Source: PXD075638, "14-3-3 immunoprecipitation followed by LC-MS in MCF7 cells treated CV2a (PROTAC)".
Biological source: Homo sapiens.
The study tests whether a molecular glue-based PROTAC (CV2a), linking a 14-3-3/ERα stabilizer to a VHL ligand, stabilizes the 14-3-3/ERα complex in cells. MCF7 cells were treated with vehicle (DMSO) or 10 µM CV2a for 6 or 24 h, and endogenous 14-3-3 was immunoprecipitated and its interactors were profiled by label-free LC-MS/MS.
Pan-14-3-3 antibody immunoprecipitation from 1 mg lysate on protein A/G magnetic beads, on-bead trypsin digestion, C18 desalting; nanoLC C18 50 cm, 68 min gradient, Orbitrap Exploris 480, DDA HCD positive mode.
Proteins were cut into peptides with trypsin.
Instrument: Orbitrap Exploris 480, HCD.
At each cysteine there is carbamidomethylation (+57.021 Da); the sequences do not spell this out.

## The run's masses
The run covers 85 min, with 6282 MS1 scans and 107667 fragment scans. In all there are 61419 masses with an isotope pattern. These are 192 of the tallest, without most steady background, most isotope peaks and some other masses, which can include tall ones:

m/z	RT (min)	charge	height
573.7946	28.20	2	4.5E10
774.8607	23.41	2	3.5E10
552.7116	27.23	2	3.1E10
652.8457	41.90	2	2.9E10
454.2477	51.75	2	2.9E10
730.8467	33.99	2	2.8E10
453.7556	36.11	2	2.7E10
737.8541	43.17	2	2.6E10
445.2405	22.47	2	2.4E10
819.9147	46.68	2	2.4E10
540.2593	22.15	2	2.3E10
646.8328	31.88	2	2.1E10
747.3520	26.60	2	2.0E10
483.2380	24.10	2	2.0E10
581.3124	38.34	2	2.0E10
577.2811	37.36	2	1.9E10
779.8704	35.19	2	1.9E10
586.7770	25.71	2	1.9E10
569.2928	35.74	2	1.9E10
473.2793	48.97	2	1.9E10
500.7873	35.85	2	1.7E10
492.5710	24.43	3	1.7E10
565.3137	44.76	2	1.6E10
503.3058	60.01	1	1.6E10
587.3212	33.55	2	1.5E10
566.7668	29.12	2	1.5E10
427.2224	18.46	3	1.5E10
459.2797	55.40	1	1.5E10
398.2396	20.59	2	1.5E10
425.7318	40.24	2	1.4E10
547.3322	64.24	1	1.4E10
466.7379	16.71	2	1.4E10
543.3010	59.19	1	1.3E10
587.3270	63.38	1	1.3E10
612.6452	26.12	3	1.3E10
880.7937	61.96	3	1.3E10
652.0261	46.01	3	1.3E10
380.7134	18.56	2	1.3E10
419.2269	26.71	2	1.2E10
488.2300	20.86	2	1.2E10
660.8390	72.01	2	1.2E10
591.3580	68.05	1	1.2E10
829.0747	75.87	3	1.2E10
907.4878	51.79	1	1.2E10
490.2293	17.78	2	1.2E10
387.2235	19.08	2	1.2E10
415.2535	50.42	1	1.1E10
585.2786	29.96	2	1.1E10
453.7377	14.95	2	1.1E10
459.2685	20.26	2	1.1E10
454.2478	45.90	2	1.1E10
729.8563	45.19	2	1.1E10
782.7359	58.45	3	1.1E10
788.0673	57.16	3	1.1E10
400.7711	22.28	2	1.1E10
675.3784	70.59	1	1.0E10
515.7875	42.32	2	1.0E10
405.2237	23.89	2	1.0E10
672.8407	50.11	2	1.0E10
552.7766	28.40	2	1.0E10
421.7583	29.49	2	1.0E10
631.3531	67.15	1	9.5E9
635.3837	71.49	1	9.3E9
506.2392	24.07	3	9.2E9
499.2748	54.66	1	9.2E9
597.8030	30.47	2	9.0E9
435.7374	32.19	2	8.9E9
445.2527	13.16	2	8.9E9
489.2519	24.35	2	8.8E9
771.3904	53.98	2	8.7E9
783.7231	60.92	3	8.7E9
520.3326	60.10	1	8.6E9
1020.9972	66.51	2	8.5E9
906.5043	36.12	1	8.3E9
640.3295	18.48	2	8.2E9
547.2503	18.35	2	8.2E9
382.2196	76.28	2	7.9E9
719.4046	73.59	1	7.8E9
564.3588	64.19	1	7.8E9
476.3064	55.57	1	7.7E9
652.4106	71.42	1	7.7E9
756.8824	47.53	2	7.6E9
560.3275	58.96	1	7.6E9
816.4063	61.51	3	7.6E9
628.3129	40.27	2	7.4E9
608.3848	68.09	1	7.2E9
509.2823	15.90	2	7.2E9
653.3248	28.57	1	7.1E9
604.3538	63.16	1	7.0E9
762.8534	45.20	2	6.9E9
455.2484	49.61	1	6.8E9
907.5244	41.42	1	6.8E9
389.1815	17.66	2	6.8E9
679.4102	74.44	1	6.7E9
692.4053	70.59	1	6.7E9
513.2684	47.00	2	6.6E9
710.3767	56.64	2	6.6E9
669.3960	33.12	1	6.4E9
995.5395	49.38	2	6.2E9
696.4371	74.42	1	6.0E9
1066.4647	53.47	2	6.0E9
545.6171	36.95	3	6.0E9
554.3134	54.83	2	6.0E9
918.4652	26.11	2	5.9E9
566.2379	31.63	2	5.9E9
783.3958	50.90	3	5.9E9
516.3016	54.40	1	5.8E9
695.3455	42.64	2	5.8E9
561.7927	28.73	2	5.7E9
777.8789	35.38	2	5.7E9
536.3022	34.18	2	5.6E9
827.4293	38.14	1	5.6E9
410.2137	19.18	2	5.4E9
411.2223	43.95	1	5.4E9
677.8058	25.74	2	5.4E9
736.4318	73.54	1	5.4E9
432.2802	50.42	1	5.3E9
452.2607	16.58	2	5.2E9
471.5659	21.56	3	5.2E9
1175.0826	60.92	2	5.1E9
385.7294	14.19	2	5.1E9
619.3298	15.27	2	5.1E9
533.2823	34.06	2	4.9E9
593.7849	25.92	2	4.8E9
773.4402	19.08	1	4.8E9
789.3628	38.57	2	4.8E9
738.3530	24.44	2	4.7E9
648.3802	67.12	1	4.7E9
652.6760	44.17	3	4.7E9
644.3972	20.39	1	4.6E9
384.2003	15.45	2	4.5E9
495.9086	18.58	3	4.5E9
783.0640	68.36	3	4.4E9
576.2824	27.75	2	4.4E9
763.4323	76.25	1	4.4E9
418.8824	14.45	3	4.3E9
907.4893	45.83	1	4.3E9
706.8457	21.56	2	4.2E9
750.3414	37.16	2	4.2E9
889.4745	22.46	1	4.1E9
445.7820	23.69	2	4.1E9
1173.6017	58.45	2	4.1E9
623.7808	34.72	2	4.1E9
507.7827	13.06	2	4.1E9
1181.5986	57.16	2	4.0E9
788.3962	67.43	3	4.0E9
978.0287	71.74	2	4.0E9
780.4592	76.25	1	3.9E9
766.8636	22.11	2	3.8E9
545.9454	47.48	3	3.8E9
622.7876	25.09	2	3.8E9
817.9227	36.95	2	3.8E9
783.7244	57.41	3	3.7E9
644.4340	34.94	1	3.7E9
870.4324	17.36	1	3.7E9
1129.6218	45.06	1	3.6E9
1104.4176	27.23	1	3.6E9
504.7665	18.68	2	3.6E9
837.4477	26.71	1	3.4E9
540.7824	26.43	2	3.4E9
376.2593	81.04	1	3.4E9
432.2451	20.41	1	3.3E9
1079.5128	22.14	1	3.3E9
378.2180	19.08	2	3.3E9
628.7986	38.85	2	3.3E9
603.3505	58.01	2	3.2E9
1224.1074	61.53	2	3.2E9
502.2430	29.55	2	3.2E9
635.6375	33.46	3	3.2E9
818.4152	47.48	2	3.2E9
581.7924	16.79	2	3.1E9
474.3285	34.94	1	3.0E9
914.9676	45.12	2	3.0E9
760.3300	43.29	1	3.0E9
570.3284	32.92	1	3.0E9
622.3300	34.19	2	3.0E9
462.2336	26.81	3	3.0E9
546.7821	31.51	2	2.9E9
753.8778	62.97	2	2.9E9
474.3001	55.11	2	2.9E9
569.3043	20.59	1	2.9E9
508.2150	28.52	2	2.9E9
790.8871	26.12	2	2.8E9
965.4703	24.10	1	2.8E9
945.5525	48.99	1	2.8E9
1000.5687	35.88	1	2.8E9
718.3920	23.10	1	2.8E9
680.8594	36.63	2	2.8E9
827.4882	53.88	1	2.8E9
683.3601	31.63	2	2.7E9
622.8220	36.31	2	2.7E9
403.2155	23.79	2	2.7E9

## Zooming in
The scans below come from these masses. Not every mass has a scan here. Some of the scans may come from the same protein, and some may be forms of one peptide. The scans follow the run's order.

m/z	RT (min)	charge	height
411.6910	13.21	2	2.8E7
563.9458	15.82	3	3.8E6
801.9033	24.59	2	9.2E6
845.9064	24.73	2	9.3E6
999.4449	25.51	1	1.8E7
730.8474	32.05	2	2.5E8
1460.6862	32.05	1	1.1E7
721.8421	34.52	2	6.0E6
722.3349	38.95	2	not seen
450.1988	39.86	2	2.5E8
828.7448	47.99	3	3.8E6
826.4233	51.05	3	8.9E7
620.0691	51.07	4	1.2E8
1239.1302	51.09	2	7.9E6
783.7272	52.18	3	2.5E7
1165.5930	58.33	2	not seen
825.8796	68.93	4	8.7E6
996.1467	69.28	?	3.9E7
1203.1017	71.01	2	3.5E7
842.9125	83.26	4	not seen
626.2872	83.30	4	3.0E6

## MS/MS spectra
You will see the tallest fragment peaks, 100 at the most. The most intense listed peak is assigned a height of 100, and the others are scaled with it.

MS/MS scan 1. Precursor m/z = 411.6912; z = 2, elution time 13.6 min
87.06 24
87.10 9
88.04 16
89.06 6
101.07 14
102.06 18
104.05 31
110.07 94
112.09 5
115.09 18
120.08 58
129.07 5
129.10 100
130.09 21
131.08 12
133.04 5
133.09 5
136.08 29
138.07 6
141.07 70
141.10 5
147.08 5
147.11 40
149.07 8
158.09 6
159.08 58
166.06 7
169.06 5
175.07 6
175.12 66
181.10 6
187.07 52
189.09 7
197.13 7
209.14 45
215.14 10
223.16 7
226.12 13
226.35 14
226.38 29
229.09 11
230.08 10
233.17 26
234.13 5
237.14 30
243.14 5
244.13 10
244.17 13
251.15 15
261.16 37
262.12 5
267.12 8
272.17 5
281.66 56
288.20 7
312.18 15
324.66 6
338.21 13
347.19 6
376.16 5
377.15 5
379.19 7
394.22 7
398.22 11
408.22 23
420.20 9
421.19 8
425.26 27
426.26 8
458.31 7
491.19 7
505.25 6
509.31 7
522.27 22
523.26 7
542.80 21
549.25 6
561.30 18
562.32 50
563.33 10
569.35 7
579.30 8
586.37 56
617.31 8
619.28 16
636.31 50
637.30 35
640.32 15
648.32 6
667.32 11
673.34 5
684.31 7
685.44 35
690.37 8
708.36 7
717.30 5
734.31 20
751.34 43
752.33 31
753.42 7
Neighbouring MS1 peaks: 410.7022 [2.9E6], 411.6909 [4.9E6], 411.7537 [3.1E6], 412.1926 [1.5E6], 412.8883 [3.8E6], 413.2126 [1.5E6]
Assigned peaks:
y1+ +K 147.11
y2+ +N 261.16
y3+ +F 408.22
y4+ +N 522.27
y5+ +N 636.31
y6+ +D 751.34
b2+ +AD 187.07
y1-H2O+ 129.10
y1-NH3+ 130.09
y2-H2O+ 243.14
y2-NH3+ 244.13
y5-NH3+ 619.28
y6-NH3+ 734.31
b2-H2O+ 169.06
a2+ 159.08
int(NNF) 376.16
imm. N 87.06
imm. D 88.04
imm. F 120.08
Top hit: ADNNFNK (firm, 99%)
From: Immunoglobulin G-binding protein A (spa, P38507, Staphylococcus aureus), a common contaminant

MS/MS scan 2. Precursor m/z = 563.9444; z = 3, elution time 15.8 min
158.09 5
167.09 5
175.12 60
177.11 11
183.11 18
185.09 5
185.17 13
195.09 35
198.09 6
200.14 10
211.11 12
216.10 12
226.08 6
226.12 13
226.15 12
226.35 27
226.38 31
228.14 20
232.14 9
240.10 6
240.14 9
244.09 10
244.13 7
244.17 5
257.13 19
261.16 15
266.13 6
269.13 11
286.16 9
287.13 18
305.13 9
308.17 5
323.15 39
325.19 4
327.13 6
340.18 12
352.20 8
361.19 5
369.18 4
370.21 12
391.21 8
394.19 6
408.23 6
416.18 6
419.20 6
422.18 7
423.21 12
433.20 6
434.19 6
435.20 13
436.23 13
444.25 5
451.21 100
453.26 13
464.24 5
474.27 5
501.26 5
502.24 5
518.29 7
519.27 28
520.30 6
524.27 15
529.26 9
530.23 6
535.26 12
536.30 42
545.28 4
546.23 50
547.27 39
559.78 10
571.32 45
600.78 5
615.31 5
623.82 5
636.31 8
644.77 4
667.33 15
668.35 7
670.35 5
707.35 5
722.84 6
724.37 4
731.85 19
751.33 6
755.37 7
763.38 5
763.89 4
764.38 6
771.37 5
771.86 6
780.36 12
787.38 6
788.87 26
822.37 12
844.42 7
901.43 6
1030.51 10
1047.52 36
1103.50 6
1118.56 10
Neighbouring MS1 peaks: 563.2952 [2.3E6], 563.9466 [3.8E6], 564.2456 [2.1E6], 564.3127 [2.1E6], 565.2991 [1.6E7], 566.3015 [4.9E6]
Compared with scan 1, the neutral mass is about 867.44 Da heavier. Shared peaks include scan 1's y2+, y3+, y5+ and y6+.
Assigned peaks:
y2+ +NK 261.16
y3+ +F 408.23
y5+ +NN 636.31
y6+ +D 751.33
y7+ +A 822.37
y9+ +PK 1047.52
y9++ 524.27
y10+ +A 1118.56
y10++ 559.78
y11++ +Q 623.82
y12++ +S 667.33
y13++ +E 731.85
y14++ +N 788.87
b2+ +LN 228.14
y2-NH3+ 244.13
y9-NH3+ 1030.51
y11-NH3++ 615.31
y13-H2O++ 722.84
y14-NH3++ 780.36
b2-NH3+ 211.11
a2+ 200.14
int(SQA-H2O) 269.13
int(SQA) 287.13
int(ESQA) 416.18
Top hit: LNESQAPKADNNFNK (firm, 99%)
From: Immunoglobulin G-binding protein A (spa, P38507, Staphylococcus aureus), a common contaminant

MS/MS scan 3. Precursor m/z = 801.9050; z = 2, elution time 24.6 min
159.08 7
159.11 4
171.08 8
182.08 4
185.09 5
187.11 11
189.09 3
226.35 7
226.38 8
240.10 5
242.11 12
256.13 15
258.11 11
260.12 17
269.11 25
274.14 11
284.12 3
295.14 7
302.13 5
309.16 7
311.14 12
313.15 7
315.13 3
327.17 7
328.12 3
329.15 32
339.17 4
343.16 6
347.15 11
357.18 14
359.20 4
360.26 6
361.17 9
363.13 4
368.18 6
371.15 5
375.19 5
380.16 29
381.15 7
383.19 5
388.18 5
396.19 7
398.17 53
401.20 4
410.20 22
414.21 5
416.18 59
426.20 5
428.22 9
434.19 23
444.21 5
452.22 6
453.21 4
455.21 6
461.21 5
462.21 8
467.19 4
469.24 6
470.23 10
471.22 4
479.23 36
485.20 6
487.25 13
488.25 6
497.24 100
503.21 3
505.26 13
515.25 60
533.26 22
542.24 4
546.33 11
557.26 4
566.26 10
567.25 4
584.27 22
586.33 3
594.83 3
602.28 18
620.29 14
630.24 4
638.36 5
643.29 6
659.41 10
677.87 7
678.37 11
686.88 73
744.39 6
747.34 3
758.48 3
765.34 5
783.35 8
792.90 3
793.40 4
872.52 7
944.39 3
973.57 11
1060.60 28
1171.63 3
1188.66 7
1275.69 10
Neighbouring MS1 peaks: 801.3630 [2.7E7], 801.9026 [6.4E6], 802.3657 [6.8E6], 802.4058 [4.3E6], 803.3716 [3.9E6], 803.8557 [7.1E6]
Assigned peaks:
y3+ +AK(+14.02)K 360.26
y5+ +GE 546.33
y6+ +L 659.41
y7+ +V 758.48
y8+ +N 872.52
y9+ +T 973.57
y10+ +S 1060.60
y11+ +Q 1188.66
y11++ 594.83
y12+ +S 1275.69
y12++ 638.36
y13++ +P 686.88
y14++ +D 744.39
b3+ +DDP 328.12
b6+ +SQS 630.24
b9+ +TNV 944.39
y11-NH3+ 1171.63
y11-NH3++ 586.33
y13-H2O++ 677.87
y13-NH3++ 678.37
prec-H2O++ 792.90
prec-NH3++ 793.40
Top hit: DDPSQSTNVLGEAK(+14.02)K (fair, 80%); or DDPSQSTNVLGEAKK(+14.02) (speculative, 5%)
From: Immunoglobulin G-binding protein A (spa, P38507, Staphylococcus aureus), a common contaminant

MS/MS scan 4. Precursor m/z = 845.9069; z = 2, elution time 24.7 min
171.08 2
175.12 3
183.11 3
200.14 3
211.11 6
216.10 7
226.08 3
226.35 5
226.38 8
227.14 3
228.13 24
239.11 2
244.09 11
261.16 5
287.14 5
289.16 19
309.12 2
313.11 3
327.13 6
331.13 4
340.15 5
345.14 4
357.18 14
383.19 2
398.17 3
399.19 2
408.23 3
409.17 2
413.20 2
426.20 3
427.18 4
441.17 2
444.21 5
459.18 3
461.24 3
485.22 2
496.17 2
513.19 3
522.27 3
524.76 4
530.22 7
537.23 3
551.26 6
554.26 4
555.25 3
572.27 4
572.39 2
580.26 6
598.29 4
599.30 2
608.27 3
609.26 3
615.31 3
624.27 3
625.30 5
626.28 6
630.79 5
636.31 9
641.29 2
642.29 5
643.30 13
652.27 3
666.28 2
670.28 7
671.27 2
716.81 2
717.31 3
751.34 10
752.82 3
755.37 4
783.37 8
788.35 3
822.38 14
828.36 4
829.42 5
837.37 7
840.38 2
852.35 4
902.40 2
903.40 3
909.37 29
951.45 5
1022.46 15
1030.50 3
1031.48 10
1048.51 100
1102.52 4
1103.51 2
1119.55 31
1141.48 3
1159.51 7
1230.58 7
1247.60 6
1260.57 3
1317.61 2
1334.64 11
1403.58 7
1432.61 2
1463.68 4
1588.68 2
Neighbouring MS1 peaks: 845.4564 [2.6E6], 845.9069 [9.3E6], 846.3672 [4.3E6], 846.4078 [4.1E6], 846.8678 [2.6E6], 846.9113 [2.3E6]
Assigned peaks: nothing assigned
Top hit: no reliable match

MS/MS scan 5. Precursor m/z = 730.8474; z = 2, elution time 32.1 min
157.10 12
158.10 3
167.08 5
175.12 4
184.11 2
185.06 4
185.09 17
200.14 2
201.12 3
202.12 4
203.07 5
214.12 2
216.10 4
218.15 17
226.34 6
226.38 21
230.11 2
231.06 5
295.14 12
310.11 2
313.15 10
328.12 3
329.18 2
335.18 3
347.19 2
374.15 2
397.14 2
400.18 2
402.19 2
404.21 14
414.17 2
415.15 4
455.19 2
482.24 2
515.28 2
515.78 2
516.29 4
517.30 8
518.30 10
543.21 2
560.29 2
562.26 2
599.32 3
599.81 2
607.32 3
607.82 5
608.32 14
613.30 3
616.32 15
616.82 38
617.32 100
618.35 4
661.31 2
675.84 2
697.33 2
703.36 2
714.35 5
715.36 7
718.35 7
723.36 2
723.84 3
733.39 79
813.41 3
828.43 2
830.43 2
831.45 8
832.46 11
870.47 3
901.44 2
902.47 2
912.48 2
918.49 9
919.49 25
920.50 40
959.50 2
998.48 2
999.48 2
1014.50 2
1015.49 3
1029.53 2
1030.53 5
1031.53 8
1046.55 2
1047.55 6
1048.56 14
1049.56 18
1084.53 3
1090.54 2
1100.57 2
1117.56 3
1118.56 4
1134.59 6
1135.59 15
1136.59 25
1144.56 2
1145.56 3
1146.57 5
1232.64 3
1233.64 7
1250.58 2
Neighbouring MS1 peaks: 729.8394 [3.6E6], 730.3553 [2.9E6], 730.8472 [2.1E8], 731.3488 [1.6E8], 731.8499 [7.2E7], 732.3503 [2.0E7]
Assigned peaks:
y2+ +AK 218.15
y3+ +E 347.19
y4+ +G 404.21
y5+ +L 517.30
y9+ 918.49
y10+ +Q 1046.55
b2+ +DD 231.06
b3+ +P 328.12
b4+ +S 415.15
b5+ +Q 543.21
y2-H2O+ 200.14
y2-NH3+ 201.12
y3-H2O+ 329.18
y10-NH3+ 1029.53
b3-H2O+ 310.11
b4-H2O+ 397.14
a2+ 203.07
Top hit: DDPSQSTNVLGEAK (good, 90%)
From: Immunoglobulin G-binding protein A (spa, P38507, Staphylococcus aureus), a common contaminant

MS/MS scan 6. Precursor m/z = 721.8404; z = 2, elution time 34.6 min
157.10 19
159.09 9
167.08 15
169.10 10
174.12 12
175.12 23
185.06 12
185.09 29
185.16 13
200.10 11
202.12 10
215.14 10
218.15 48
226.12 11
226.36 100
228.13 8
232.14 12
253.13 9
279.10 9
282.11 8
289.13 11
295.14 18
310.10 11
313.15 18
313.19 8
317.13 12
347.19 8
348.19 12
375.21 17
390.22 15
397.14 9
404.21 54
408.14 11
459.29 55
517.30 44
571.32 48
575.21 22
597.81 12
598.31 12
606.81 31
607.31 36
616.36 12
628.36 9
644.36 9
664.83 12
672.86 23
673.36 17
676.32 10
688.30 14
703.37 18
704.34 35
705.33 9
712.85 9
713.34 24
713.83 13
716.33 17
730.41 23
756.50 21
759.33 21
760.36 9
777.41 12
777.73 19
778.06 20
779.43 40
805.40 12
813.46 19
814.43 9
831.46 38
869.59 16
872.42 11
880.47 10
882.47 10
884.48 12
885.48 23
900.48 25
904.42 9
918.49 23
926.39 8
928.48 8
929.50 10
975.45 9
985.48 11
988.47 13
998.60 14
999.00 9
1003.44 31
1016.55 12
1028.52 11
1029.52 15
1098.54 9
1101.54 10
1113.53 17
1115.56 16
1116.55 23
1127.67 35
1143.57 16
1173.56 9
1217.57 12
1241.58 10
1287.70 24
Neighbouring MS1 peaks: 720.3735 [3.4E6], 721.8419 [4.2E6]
Compared with scan 5, the neutral mass is about 18.01 Da lighter. Recurring here: scan 5's y2+, y3+, y4+, y5+ and y9+. Moved by the same mass: scan 5's b4+ to 397.14.
Assigned peaks:
y2+ +AK 218.15
y3+ +E 347.19
y4+ +G 404.21
y5+ +L 517.30
y7+ +NV 730.41
y8+ +T 831.46
y9+ +S 918.49
y12++ +PS(-18.01)Q 606.81
b4+ 397.14
b9+ 926.39
y8-NH3+ 814.43
y9-H2O+ 900.48
y10-NH3+ 1029.52
y11-NH3+ 1098.54
y12-H2O++ 597.81
y12-NH3++ 598.31
b3-H2O+ 310.10
int(DPS(-18.01)) 282.11
int(PS(-18.01)Q) 295.14
y12++ iso1 607.31
Top hit: DDPS(-18.01)QSTNVLGEAK (fair, 80%); or DDPSQS(-18.01)TNVLGEAK (speculative, 5%)
From: Immunoglobulin G-binding protein A (spa, P38507, Staphylococcus aureus), a common contaminant

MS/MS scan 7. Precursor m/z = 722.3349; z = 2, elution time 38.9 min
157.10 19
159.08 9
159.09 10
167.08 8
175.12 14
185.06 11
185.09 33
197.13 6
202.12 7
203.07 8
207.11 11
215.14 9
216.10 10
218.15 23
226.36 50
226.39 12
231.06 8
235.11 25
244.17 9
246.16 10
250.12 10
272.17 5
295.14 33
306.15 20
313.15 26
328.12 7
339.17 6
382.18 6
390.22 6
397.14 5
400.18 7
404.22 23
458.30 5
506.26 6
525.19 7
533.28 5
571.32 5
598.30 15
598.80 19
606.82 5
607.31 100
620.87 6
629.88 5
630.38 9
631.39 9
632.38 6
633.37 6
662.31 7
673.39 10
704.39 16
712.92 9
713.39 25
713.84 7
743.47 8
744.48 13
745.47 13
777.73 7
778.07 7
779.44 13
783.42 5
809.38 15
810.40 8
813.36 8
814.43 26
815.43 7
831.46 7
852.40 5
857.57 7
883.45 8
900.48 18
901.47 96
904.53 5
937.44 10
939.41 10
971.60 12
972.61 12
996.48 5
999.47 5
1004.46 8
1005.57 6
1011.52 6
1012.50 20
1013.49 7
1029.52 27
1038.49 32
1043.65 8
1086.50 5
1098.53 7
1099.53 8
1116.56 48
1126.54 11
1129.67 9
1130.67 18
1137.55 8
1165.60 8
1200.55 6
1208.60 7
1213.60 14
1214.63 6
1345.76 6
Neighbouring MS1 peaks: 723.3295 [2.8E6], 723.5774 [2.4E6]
Relative to scan 5, this peptide measures about 17.03 Da lighter. Recurring here: scan 5's b2+, b3+, y2+ and y4+. Moved by the same mass: that scan's y9+ to 901.47, y10+ to 1029.52.
Assigned peaks:
y2+ +AK 218.15
y4+ +GE 404.22
y8+ 814.43
y9+ +S 901.47
y10+ +Q 1029.52
y11+ +S 1116.56
y12+ +P 1213.60
y12++ 607.31
b2+ +DD 231.06
b3+ +P 328.12
y9-H2O+ 883.45
y10-H2O+ 1011.52
y10-NH3+ 1012.50
y10-H2O++ 506.26
y11-NH3+ 1099.53
y12-H2O++ 598.30
y12-NH3++ 598.80
b4-H2O+ 397.14
b5-H2O+ 525.19
a2+ 203.07
int(PSQ-H2O) 295.14
int(PSQ) 313.15
Top hit: DDPSQSTN(-17.03)VLGEAK (fair, 70%)
From: Immunoglobulin G-binding protein A (spa, P38507, Staphylococcus aureus), a common contaminant, if the peptide is right

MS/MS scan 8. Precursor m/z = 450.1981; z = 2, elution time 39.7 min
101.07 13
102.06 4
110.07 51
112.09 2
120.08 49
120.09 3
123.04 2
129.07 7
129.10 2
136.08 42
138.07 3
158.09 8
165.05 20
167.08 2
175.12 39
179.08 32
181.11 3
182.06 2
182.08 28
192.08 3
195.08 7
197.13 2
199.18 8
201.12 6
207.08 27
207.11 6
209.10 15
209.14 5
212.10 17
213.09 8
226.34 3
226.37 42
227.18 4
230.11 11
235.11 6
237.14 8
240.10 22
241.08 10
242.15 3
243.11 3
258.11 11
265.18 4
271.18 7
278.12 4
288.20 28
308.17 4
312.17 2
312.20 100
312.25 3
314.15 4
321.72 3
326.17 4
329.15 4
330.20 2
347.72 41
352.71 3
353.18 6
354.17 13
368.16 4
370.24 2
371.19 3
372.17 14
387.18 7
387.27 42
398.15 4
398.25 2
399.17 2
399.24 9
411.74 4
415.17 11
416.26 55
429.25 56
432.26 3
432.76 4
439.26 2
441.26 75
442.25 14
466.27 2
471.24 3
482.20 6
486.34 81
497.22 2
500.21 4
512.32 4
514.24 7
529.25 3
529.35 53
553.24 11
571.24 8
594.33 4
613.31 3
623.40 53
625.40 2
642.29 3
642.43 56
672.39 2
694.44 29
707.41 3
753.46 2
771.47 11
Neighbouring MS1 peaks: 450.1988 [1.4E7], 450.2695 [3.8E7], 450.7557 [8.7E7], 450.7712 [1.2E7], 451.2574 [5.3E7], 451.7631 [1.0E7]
Assigned peaks:
y1+ +Y 182.08
y2+ +F 329.15
y4+ +NA 514.24
y5+ +Q 642.29
b2+ +EQ 258.11
b4+ +QN 500.21
b5+ +A 571.24
b2-H2O+ 240.10
b2-NH3+ 241.08
b3-H2O+ 368.16
b4-H2O+ 482.20
b5-H2O+ 553.24
a1+ 102.06
a2+ 230.11
imm. Q 101.07
imm. F 120.08
imm. Y 136.08
Top hit: EQQNAFY (tentative, 60%)
From: Immunoglobulin G-binding protein A (spa, P38507, Staphylococcus aureus), a common contaminant, if the peptide is right

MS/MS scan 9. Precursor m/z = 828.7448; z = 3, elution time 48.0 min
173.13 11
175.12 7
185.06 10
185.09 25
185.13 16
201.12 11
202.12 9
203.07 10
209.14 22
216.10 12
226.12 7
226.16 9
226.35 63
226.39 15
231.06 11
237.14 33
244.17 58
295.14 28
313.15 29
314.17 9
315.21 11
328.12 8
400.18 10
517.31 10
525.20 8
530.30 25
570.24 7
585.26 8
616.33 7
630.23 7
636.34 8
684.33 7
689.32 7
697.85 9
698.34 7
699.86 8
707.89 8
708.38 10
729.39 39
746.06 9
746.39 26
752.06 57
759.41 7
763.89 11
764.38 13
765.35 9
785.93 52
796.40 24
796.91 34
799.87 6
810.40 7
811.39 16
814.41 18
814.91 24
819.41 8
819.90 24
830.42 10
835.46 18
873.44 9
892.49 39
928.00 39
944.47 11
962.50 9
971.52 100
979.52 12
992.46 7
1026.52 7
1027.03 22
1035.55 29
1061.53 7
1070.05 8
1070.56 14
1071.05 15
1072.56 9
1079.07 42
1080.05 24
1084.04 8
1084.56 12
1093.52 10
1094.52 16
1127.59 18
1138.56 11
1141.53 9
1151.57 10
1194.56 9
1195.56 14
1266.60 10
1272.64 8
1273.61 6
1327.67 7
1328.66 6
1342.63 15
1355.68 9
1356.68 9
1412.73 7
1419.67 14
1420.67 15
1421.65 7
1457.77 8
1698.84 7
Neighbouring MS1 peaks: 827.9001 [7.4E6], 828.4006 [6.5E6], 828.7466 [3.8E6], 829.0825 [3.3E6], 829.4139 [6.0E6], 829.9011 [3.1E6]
Assigned peaks:
y2+ +PK 244.17
y3+ +A 315.21
y5+ +SQ 530.30
y17++ 928.00
y18++ +S 971.52
y19++ +Q 1035.55
y20++ +S 1079.07
y21++ +P 1127.59
y21+++ 752.06
b2+ +DD 231.06
b3+ +P 328.12
b6+ +SQS 630.23
y2-H2O+ 226.16
y18-H2O++ 962.50
y19-NH3++ 1027.03
y20-H2O++ 1070.05
y20-NH3++ 1070.56
b5-H2O+ 525.20
a2+ 203.07
int(PSQ-H2O) 295.14
int(PSQ) 313.15
Top hit: DDPSQSTNVLGEAK(+27.99)KLNESQAPK (speculative, 20%); or DDPSQSTNVLGEAKK(+27.99)LNESQAPK (speculative, 15%)
From: Immunoglobulin G-binding protein A (spa, P38507, Staphylococcus aureus), a common contaminant, if the peptide is right

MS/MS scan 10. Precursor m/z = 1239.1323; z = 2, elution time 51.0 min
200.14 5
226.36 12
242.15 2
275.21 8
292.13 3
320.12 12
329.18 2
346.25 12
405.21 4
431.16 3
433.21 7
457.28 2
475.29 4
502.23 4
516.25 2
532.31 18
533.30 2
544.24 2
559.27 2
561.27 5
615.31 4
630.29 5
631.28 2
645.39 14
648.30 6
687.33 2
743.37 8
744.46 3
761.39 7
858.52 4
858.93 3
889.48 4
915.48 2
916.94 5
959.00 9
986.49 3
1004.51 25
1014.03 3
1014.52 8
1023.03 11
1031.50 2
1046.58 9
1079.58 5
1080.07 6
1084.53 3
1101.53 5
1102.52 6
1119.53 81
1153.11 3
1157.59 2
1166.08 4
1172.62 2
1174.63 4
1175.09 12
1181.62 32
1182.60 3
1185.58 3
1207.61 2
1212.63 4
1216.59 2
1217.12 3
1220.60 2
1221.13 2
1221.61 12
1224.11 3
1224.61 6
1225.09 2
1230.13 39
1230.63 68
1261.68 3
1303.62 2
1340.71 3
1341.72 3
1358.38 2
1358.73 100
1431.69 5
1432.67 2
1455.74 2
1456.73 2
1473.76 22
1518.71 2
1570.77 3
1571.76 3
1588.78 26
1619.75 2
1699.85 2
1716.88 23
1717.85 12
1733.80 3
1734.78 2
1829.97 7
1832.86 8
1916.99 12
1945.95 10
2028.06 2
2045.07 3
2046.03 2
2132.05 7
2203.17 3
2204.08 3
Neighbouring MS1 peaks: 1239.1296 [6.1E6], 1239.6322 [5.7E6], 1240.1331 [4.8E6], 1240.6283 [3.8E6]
Assigned peaks:
y2+ +KK 275.21
y3+ +A 346.25
y4+ +E 475.29
y5+ +G 532.31
y6+ +L 645.39
y7+ +V 744.46
y10+ +STN 1046.58
y12+ +SQ 1261.68
y13+ +P 1358.73
y14+ +D 1473.76
y15+ +D 1588.78
y16+ +K 1716.88
y17+ +L 1829.97
y17++ 915.48
y18+ +S 1916.99
y18++ 959.00
y19+ +Q 2045.07
y19++ 1023.03
y20++ +I 1079.58
y21++ +F 1153.11
y22++ +G 1181.62
b3+ +N(+0.98)GF 320.12
b4+ +I 433.21
b5+ +Q 561.27
b6+ +S 648.30
b7+ +L 761.39
b8+ +K 889.48
b9+ +D 1004.51
b10+ +D 1119.53
b11+ +P 1216.59
b12+ +S 1303.62
b13+ +Q 1431.69
b14+ +S 1518.71
b15+ +T 1619.75
b16+ +N 1733.80
b17+ +V 1832.86
b17++ 916.94
b18+ +L 1945.95
b22++ 1166.08
y4-H2O+ 457.28
y13-H2O+ 1340.71
y14-H2O+ 1455.74
y14-NH3+ 1456.73
y15-H2O+ 1570.77
y15-NH3+ 1571.76
y16-NH3+ 1699.85
y19-H2O++ 1014.03
y19-NH3++ 1014.52
y22-H2O++ 1172.62
b5-NH3+ 544.24
b6-H2O+ 630.29
b7-H2O+ 743.37
b9-H2O+ 986.49
b10-H2O+ 1101.53
b10-NH3+ 1102.52
a3+ 292.13
a4+ 405.21
prec-H2O++ 1230.13
prec-NH3++ 1230.63
int(AK) 200.14
int(IQ) 242.15
int(IQS) 329.18
y13-H2O+ iso1 1341.72
Top hit: N(+0.98)GFIQSLKDDPSQSTNVLGEAKK (firm, 99%)
From: Immunoglobulin G-binding protein A (spa, P38507, Staphylococcus aureus), a common contaminant

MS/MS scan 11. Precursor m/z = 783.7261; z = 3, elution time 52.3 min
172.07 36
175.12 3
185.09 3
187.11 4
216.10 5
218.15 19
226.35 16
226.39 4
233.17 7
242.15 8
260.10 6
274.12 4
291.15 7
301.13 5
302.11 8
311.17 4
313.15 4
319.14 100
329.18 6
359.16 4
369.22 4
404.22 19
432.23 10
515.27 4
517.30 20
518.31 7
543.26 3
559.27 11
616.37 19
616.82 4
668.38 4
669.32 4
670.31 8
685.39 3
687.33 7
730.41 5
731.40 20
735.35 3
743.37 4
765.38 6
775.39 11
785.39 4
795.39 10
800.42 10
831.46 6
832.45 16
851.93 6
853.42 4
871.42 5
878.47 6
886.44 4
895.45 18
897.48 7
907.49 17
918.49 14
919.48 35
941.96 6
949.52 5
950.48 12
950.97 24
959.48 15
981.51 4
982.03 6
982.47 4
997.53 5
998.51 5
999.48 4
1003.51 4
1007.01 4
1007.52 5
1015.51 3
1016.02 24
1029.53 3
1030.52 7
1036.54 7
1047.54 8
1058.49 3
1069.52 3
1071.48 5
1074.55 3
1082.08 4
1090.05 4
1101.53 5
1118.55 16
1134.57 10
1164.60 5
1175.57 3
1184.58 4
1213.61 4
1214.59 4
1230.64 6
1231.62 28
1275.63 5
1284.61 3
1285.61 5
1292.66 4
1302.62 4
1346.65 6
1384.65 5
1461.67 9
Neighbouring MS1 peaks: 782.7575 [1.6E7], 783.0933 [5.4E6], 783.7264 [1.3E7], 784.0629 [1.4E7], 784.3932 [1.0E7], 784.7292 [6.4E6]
Against scan 10, this peptide measures about 128.09 Da lighter. Shifted by that mass: that scan's y3+ to 218.15 (y2+ here), y5+ to 404.22 (y4+ here), y6+ to 517.30 (y5+ here), y7+ to 616.37 (y6+ here).
Assigned peaks:
y2+ +AK 218.15
y4+ +GE 404.22
y5+ +L 517.30
y6+ +V 616.37
y7+ +N(+0.98) 731.40
y8+ +T 832.45
y9+ +S 919.48
y10+ +Q 1047.54
y11+ +S 1134.57
y12+ +P 1231.62
y13+ +D 1346.65
y14+ +D 1461.67
y15++ +K 795.39
y16++ +L 851.93
y17++ +S 895.45
y18++ +Q 959.48
y19++ +I 1016.02
b2+ +NG 172.07
b3+ +F 319.14
b4+ +I 432.23
b10+ 1118.55
b12+ +PS 1302.62
y3-H2O+ 329.18
y10-H2O+ 1029.53
y10-NH3+ 1030.52
y11-NH3++ 559.27
y12-H2O+ 1213.61
y12-NH3+ 1214.59
y17-H2O++ 886.44
y18-H2O++ 950.48
y18-NH3++ 950.97
y19-H2O++ 1007.01
b3-H2O+ 301.13
b3-NH3+ 302.11
b5-NH3+ 543.26
b7-NH3+ 743.37
b10-NH3+ 1101.53
b12-H2O+ 1284.61
b12-NH3+ 1285.61
a3+ 291.15
int(PS) 185.09
int(QS) 216.10
int(IQ) 242.15
int(PSQ) 313.15
int(KDD) 359.16
y19-H2O++ iso1 1007.52
Top hit: NGFIQSLKDDPSQSTN(+0.98)VLGEAK (good, 95%)
From: Immunoglobulin G-binding protein A (spa, P38507, Staphylococcus aureus), a common contaminant

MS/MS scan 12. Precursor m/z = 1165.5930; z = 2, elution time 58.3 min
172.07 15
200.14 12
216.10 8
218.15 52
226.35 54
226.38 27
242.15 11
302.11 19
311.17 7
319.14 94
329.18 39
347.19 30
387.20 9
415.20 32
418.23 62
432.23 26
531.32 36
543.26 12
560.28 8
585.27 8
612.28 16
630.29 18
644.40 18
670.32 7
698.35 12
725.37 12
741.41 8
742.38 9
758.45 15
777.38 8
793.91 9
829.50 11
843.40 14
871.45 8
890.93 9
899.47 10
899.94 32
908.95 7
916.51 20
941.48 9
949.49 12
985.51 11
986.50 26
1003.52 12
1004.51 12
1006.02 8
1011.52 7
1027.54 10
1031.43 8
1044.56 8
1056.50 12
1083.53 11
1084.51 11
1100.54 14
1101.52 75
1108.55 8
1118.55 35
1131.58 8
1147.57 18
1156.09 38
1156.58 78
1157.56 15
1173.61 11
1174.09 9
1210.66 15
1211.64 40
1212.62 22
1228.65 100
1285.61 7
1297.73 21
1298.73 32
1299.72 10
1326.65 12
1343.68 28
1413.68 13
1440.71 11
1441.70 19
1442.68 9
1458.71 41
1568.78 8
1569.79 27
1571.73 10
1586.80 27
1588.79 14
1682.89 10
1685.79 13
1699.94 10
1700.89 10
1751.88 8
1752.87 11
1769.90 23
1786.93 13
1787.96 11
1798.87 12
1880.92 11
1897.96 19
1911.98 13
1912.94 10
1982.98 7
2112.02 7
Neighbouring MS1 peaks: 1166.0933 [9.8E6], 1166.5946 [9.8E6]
Assigned peaks: nothing assigned
Top hit: no confident match

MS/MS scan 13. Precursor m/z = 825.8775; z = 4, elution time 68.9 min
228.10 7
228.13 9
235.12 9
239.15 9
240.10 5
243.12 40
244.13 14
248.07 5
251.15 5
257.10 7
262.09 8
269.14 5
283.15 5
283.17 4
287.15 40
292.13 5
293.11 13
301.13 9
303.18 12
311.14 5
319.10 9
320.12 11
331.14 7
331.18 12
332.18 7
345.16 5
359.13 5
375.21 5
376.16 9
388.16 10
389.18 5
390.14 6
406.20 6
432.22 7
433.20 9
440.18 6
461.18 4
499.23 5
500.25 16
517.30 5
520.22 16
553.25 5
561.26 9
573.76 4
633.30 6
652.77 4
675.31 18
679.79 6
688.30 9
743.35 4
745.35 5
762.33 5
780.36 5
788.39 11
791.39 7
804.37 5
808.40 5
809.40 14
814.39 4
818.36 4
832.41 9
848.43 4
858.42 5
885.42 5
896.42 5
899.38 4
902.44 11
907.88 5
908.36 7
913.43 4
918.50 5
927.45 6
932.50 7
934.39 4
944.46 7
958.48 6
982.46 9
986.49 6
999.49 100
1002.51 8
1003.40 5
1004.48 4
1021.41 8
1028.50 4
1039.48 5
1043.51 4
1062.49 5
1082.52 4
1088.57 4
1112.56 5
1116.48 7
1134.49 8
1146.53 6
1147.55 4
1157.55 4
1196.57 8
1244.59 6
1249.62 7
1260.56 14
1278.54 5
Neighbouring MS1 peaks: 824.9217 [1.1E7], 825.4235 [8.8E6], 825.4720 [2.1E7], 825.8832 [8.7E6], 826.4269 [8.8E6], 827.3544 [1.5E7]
Assigned peaks:
y2+ +QR 303.18
y3+ +E 432.22
y4+ +E 561.26
y5+ +N 675.31
y6+ +L 788.39
y7+ +N 902.44
y8+ +P 999.49
y8++ 500.25
y9+ +M(+15.99) 1146.53
y9++ 573.76
y10+ +N 1260.56
y13++ +EIL 808.40
y22+++ 913.43
b8+ 934.39
b11++ +QQN 652.77
b12++ +A 688.30
b15++ +FYE 907.88
y7-NH3+ 885.42
y8-NH3+ 982.46
y9-CH4SO+ 1082.52
y10-CH4SO+ 1196.57
b12-NH3++ 679.79
b15-NH3++ 899.38
int(YEI) 406.20
int(FYE) 440.18
Top hit: ADNN(+0.98)FNKEQQNAFYEILNM(+15.99)PNLNEEQR (speculative, 25%); or ADN(+0.98)NFNKEQQNAFYEILNM(+15.99)PNLNEEQR (speculative, 25%); or ADNNFN(+0.98)KEQQNAFYEILNM(+15.99)PNLNEEQR (speculative, 20%); or ADNNFNKEQQN(+0.98)AFYEILNM(+15.99)PNLNEEQR (speculative, 15%)
From: Immunoglobulin G-binding protein A (spa, P38507, Staphylococcus aureus), a common contaminant

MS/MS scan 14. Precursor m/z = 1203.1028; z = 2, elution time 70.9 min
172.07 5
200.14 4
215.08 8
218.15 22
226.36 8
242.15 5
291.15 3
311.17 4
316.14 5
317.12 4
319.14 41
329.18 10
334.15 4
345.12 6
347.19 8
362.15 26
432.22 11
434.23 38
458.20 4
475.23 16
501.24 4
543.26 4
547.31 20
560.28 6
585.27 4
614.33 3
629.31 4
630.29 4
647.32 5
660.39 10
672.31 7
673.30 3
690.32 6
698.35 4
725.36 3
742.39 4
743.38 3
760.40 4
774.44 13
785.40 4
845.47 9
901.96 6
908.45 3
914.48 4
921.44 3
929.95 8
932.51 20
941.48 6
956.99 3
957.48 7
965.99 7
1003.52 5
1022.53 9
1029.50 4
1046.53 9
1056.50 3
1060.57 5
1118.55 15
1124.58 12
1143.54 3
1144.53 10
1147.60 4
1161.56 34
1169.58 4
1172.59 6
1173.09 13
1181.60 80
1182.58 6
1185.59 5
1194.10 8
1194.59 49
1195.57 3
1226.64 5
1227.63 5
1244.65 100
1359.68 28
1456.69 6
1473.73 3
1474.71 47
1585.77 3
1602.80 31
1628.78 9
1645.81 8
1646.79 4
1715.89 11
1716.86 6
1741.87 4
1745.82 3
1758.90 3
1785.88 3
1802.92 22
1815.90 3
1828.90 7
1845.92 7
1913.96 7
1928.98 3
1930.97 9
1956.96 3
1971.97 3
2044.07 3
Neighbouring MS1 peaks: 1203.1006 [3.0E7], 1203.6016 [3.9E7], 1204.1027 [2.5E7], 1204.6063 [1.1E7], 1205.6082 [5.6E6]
Assigned peaks: nothing assigned
Top hit: no confident match

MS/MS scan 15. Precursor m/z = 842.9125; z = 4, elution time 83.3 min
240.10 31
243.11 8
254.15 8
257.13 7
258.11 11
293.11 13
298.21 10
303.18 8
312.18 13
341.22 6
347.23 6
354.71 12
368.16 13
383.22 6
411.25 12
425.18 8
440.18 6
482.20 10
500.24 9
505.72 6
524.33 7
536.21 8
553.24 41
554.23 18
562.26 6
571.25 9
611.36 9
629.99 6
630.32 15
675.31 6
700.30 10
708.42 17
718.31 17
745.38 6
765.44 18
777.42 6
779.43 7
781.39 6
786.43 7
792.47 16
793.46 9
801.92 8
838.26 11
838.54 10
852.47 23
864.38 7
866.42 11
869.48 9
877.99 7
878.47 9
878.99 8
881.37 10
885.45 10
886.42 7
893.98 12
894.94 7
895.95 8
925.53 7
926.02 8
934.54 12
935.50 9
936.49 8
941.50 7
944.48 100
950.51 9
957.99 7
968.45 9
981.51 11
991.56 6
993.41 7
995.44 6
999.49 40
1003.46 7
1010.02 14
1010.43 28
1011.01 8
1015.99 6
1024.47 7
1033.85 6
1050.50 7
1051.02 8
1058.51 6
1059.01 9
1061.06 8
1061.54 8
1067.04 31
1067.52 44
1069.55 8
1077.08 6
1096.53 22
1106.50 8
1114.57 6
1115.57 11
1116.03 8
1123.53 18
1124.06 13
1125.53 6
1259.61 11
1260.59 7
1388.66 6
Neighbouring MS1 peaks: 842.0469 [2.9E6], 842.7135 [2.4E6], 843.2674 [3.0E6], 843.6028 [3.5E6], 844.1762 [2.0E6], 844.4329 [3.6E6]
Assigned peaks:
y3+ +SLK 347.23
y7+ 792.47
y15++ 895.95
y16++ +P 944.48
y16+++ 629.99
y17++ +M 1010.02
y18++ +N 1067.04
b2+ +EQ 258.11
b5+ +QNA 571.25
b6+ +F 718.31
b7+ +Y 881.37
b8+ +E 1010.43
y18-NH3++ 1058.51
y19-H2O++ 1114.57
b2-H2O+ 240.10
b3-H2O+ 368.16
b4-H2O+ 482.20
b5-H2O+ 553.24
b6-H2O+ 700.30
b8-NH3+ 993.41
b9-NH3+ 1106.50
int(ILN) 341.22
int(FYE) 440.18
y18-NH3++ iso1 1059.01
Top hit: EQQNAFYEILNMPNLNEEQRN(+0.98)GFIQSLK (fair, 65%); or EQQNAFYEILNMPN(+0.98)LNEEQRNGFIQSLK (speculative, 10%); or EQQNAFYEILNMPNLN(+0.98)EEQRNGFIQSLK (speculative, 10%)
From: Immunoglobulin G-binding protein A (spa, P38507, Staphylococcus aureus), a common contaminant

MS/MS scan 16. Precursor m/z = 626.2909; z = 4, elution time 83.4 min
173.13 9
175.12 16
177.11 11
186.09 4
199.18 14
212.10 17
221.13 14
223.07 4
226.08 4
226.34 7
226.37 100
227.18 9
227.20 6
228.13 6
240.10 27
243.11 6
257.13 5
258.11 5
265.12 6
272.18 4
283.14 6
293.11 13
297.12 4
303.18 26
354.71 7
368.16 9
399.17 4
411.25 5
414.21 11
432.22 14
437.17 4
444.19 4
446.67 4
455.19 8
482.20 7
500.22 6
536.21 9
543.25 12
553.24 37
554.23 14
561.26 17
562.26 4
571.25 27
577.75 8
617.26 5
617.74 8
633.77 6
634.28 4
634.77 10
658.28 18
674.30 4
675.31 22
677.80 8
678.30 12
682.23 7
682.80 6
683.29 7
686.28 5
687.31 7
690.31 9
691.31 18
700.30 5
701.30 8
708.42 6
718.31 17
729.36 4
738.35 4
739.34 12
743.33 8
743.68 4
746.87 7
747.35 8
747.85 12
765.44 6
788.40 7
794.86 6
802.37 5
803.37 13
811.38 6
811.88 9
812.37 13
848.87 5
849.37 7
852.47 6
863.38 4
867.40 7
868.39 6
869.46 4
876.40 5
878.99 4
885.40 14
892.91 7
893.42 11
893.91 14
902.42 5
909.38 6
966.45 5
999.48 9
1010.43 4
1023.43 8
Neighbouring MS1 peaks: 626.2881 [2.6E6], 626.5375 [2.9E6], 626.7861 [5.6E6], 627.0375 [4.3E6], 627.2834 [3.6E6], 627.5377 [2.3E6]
Assigned peaks: nothing assigned
Top hit: unassigned

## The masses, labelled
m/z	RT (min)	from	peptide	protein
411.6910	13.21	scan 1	ADNNFNK	spa of Staphylococcus aureus, a contaminant
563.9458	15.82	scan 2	LNESQAPKADNNFNK	spa of Staphylococcus aureus, a contaminant
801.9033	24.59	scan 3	DDPSQSTNVLGEAK(+14.02)K (site uncertain)	spa of Staphylococcus aureus, a contaminant
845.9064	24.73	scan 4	unlabelled	-
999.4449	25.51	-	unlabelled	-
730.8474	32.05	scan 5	DDPSQSTNVLGEAK	spa of Staphylococcus aureus, a contaminant
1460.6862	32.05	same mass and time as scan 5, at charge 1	DDPSQSTNVLGEAK	spa of Staphylococcus aureus, a contaminant
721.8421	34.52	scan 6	DDPS(-18.01)QSTNVLGEAK (site uncertain)	spa of Staphylococcus aureus, a contaminant
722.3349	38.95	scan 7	DDPSQSTN(-17.03)VLGEAK (uncertain)	spa of Staphylococcus aureus, a contaminant, if the peptide is right
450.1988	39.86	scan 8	EQQNAFY (uncertain)	spa of Staphylococcus aureus, a contaminant, if the peptide is right
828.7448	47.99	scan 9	DDPSQSTNVLGEAK(+27.99)KLNESQAPK (only a guess)	spa of Staphylococcus aureus, a contaminant, if the peptide is right
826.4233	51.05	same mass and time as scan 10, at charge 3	N(+0.98)GFIQSLKDDPSQSTNVLGEAKK	spa of Staphylococcus aureus, a contaminant
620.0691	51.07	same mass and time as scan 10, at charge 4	N(+0.98)GFIQSLKDDPSQSTNVLGEAKK	spa of Staphylococcus aureus, a contaminant
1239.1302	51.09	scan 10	N(+0.98)GFIQSLKDDPSQSTNVLGEAKK	spa of Staphylococcus aureus, a contaminant
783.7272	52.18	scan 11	NGFIQSLKDDPSQSTN(+0.98)VLGEAK	spa of Staphylococcus aureus, a contaminant
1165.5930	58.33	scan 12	unlabelled	-
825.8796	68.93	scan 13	ADNN(+0.98)FNKEQQNAFYEILNM(+15.99)PNLNEEQR (site uncertain)	spa of Staphylococcus aureus, a contaminant
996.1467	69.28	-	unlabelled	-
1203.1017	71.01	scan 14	unlabelled	-
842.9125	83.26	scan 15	EQQNAFYEILNMPNLNEEQRN(+0.98)GFIQSLK (site uncertain)	spa of Staphylococcus aureus, a contaminant
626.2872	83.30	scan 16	unlabelled	-

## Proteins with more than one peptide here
- Scans 1, 2, 3, 5, 6, 10, 11, 13 and 15: 8 peptides of Immunoglobulin G-binding protein A (spa, P38507, Staphylococcus aureus), a common contaminant. These scans cover residues 123-188 of its 508 residues. Scans 7, 8 and 9 may belong here too.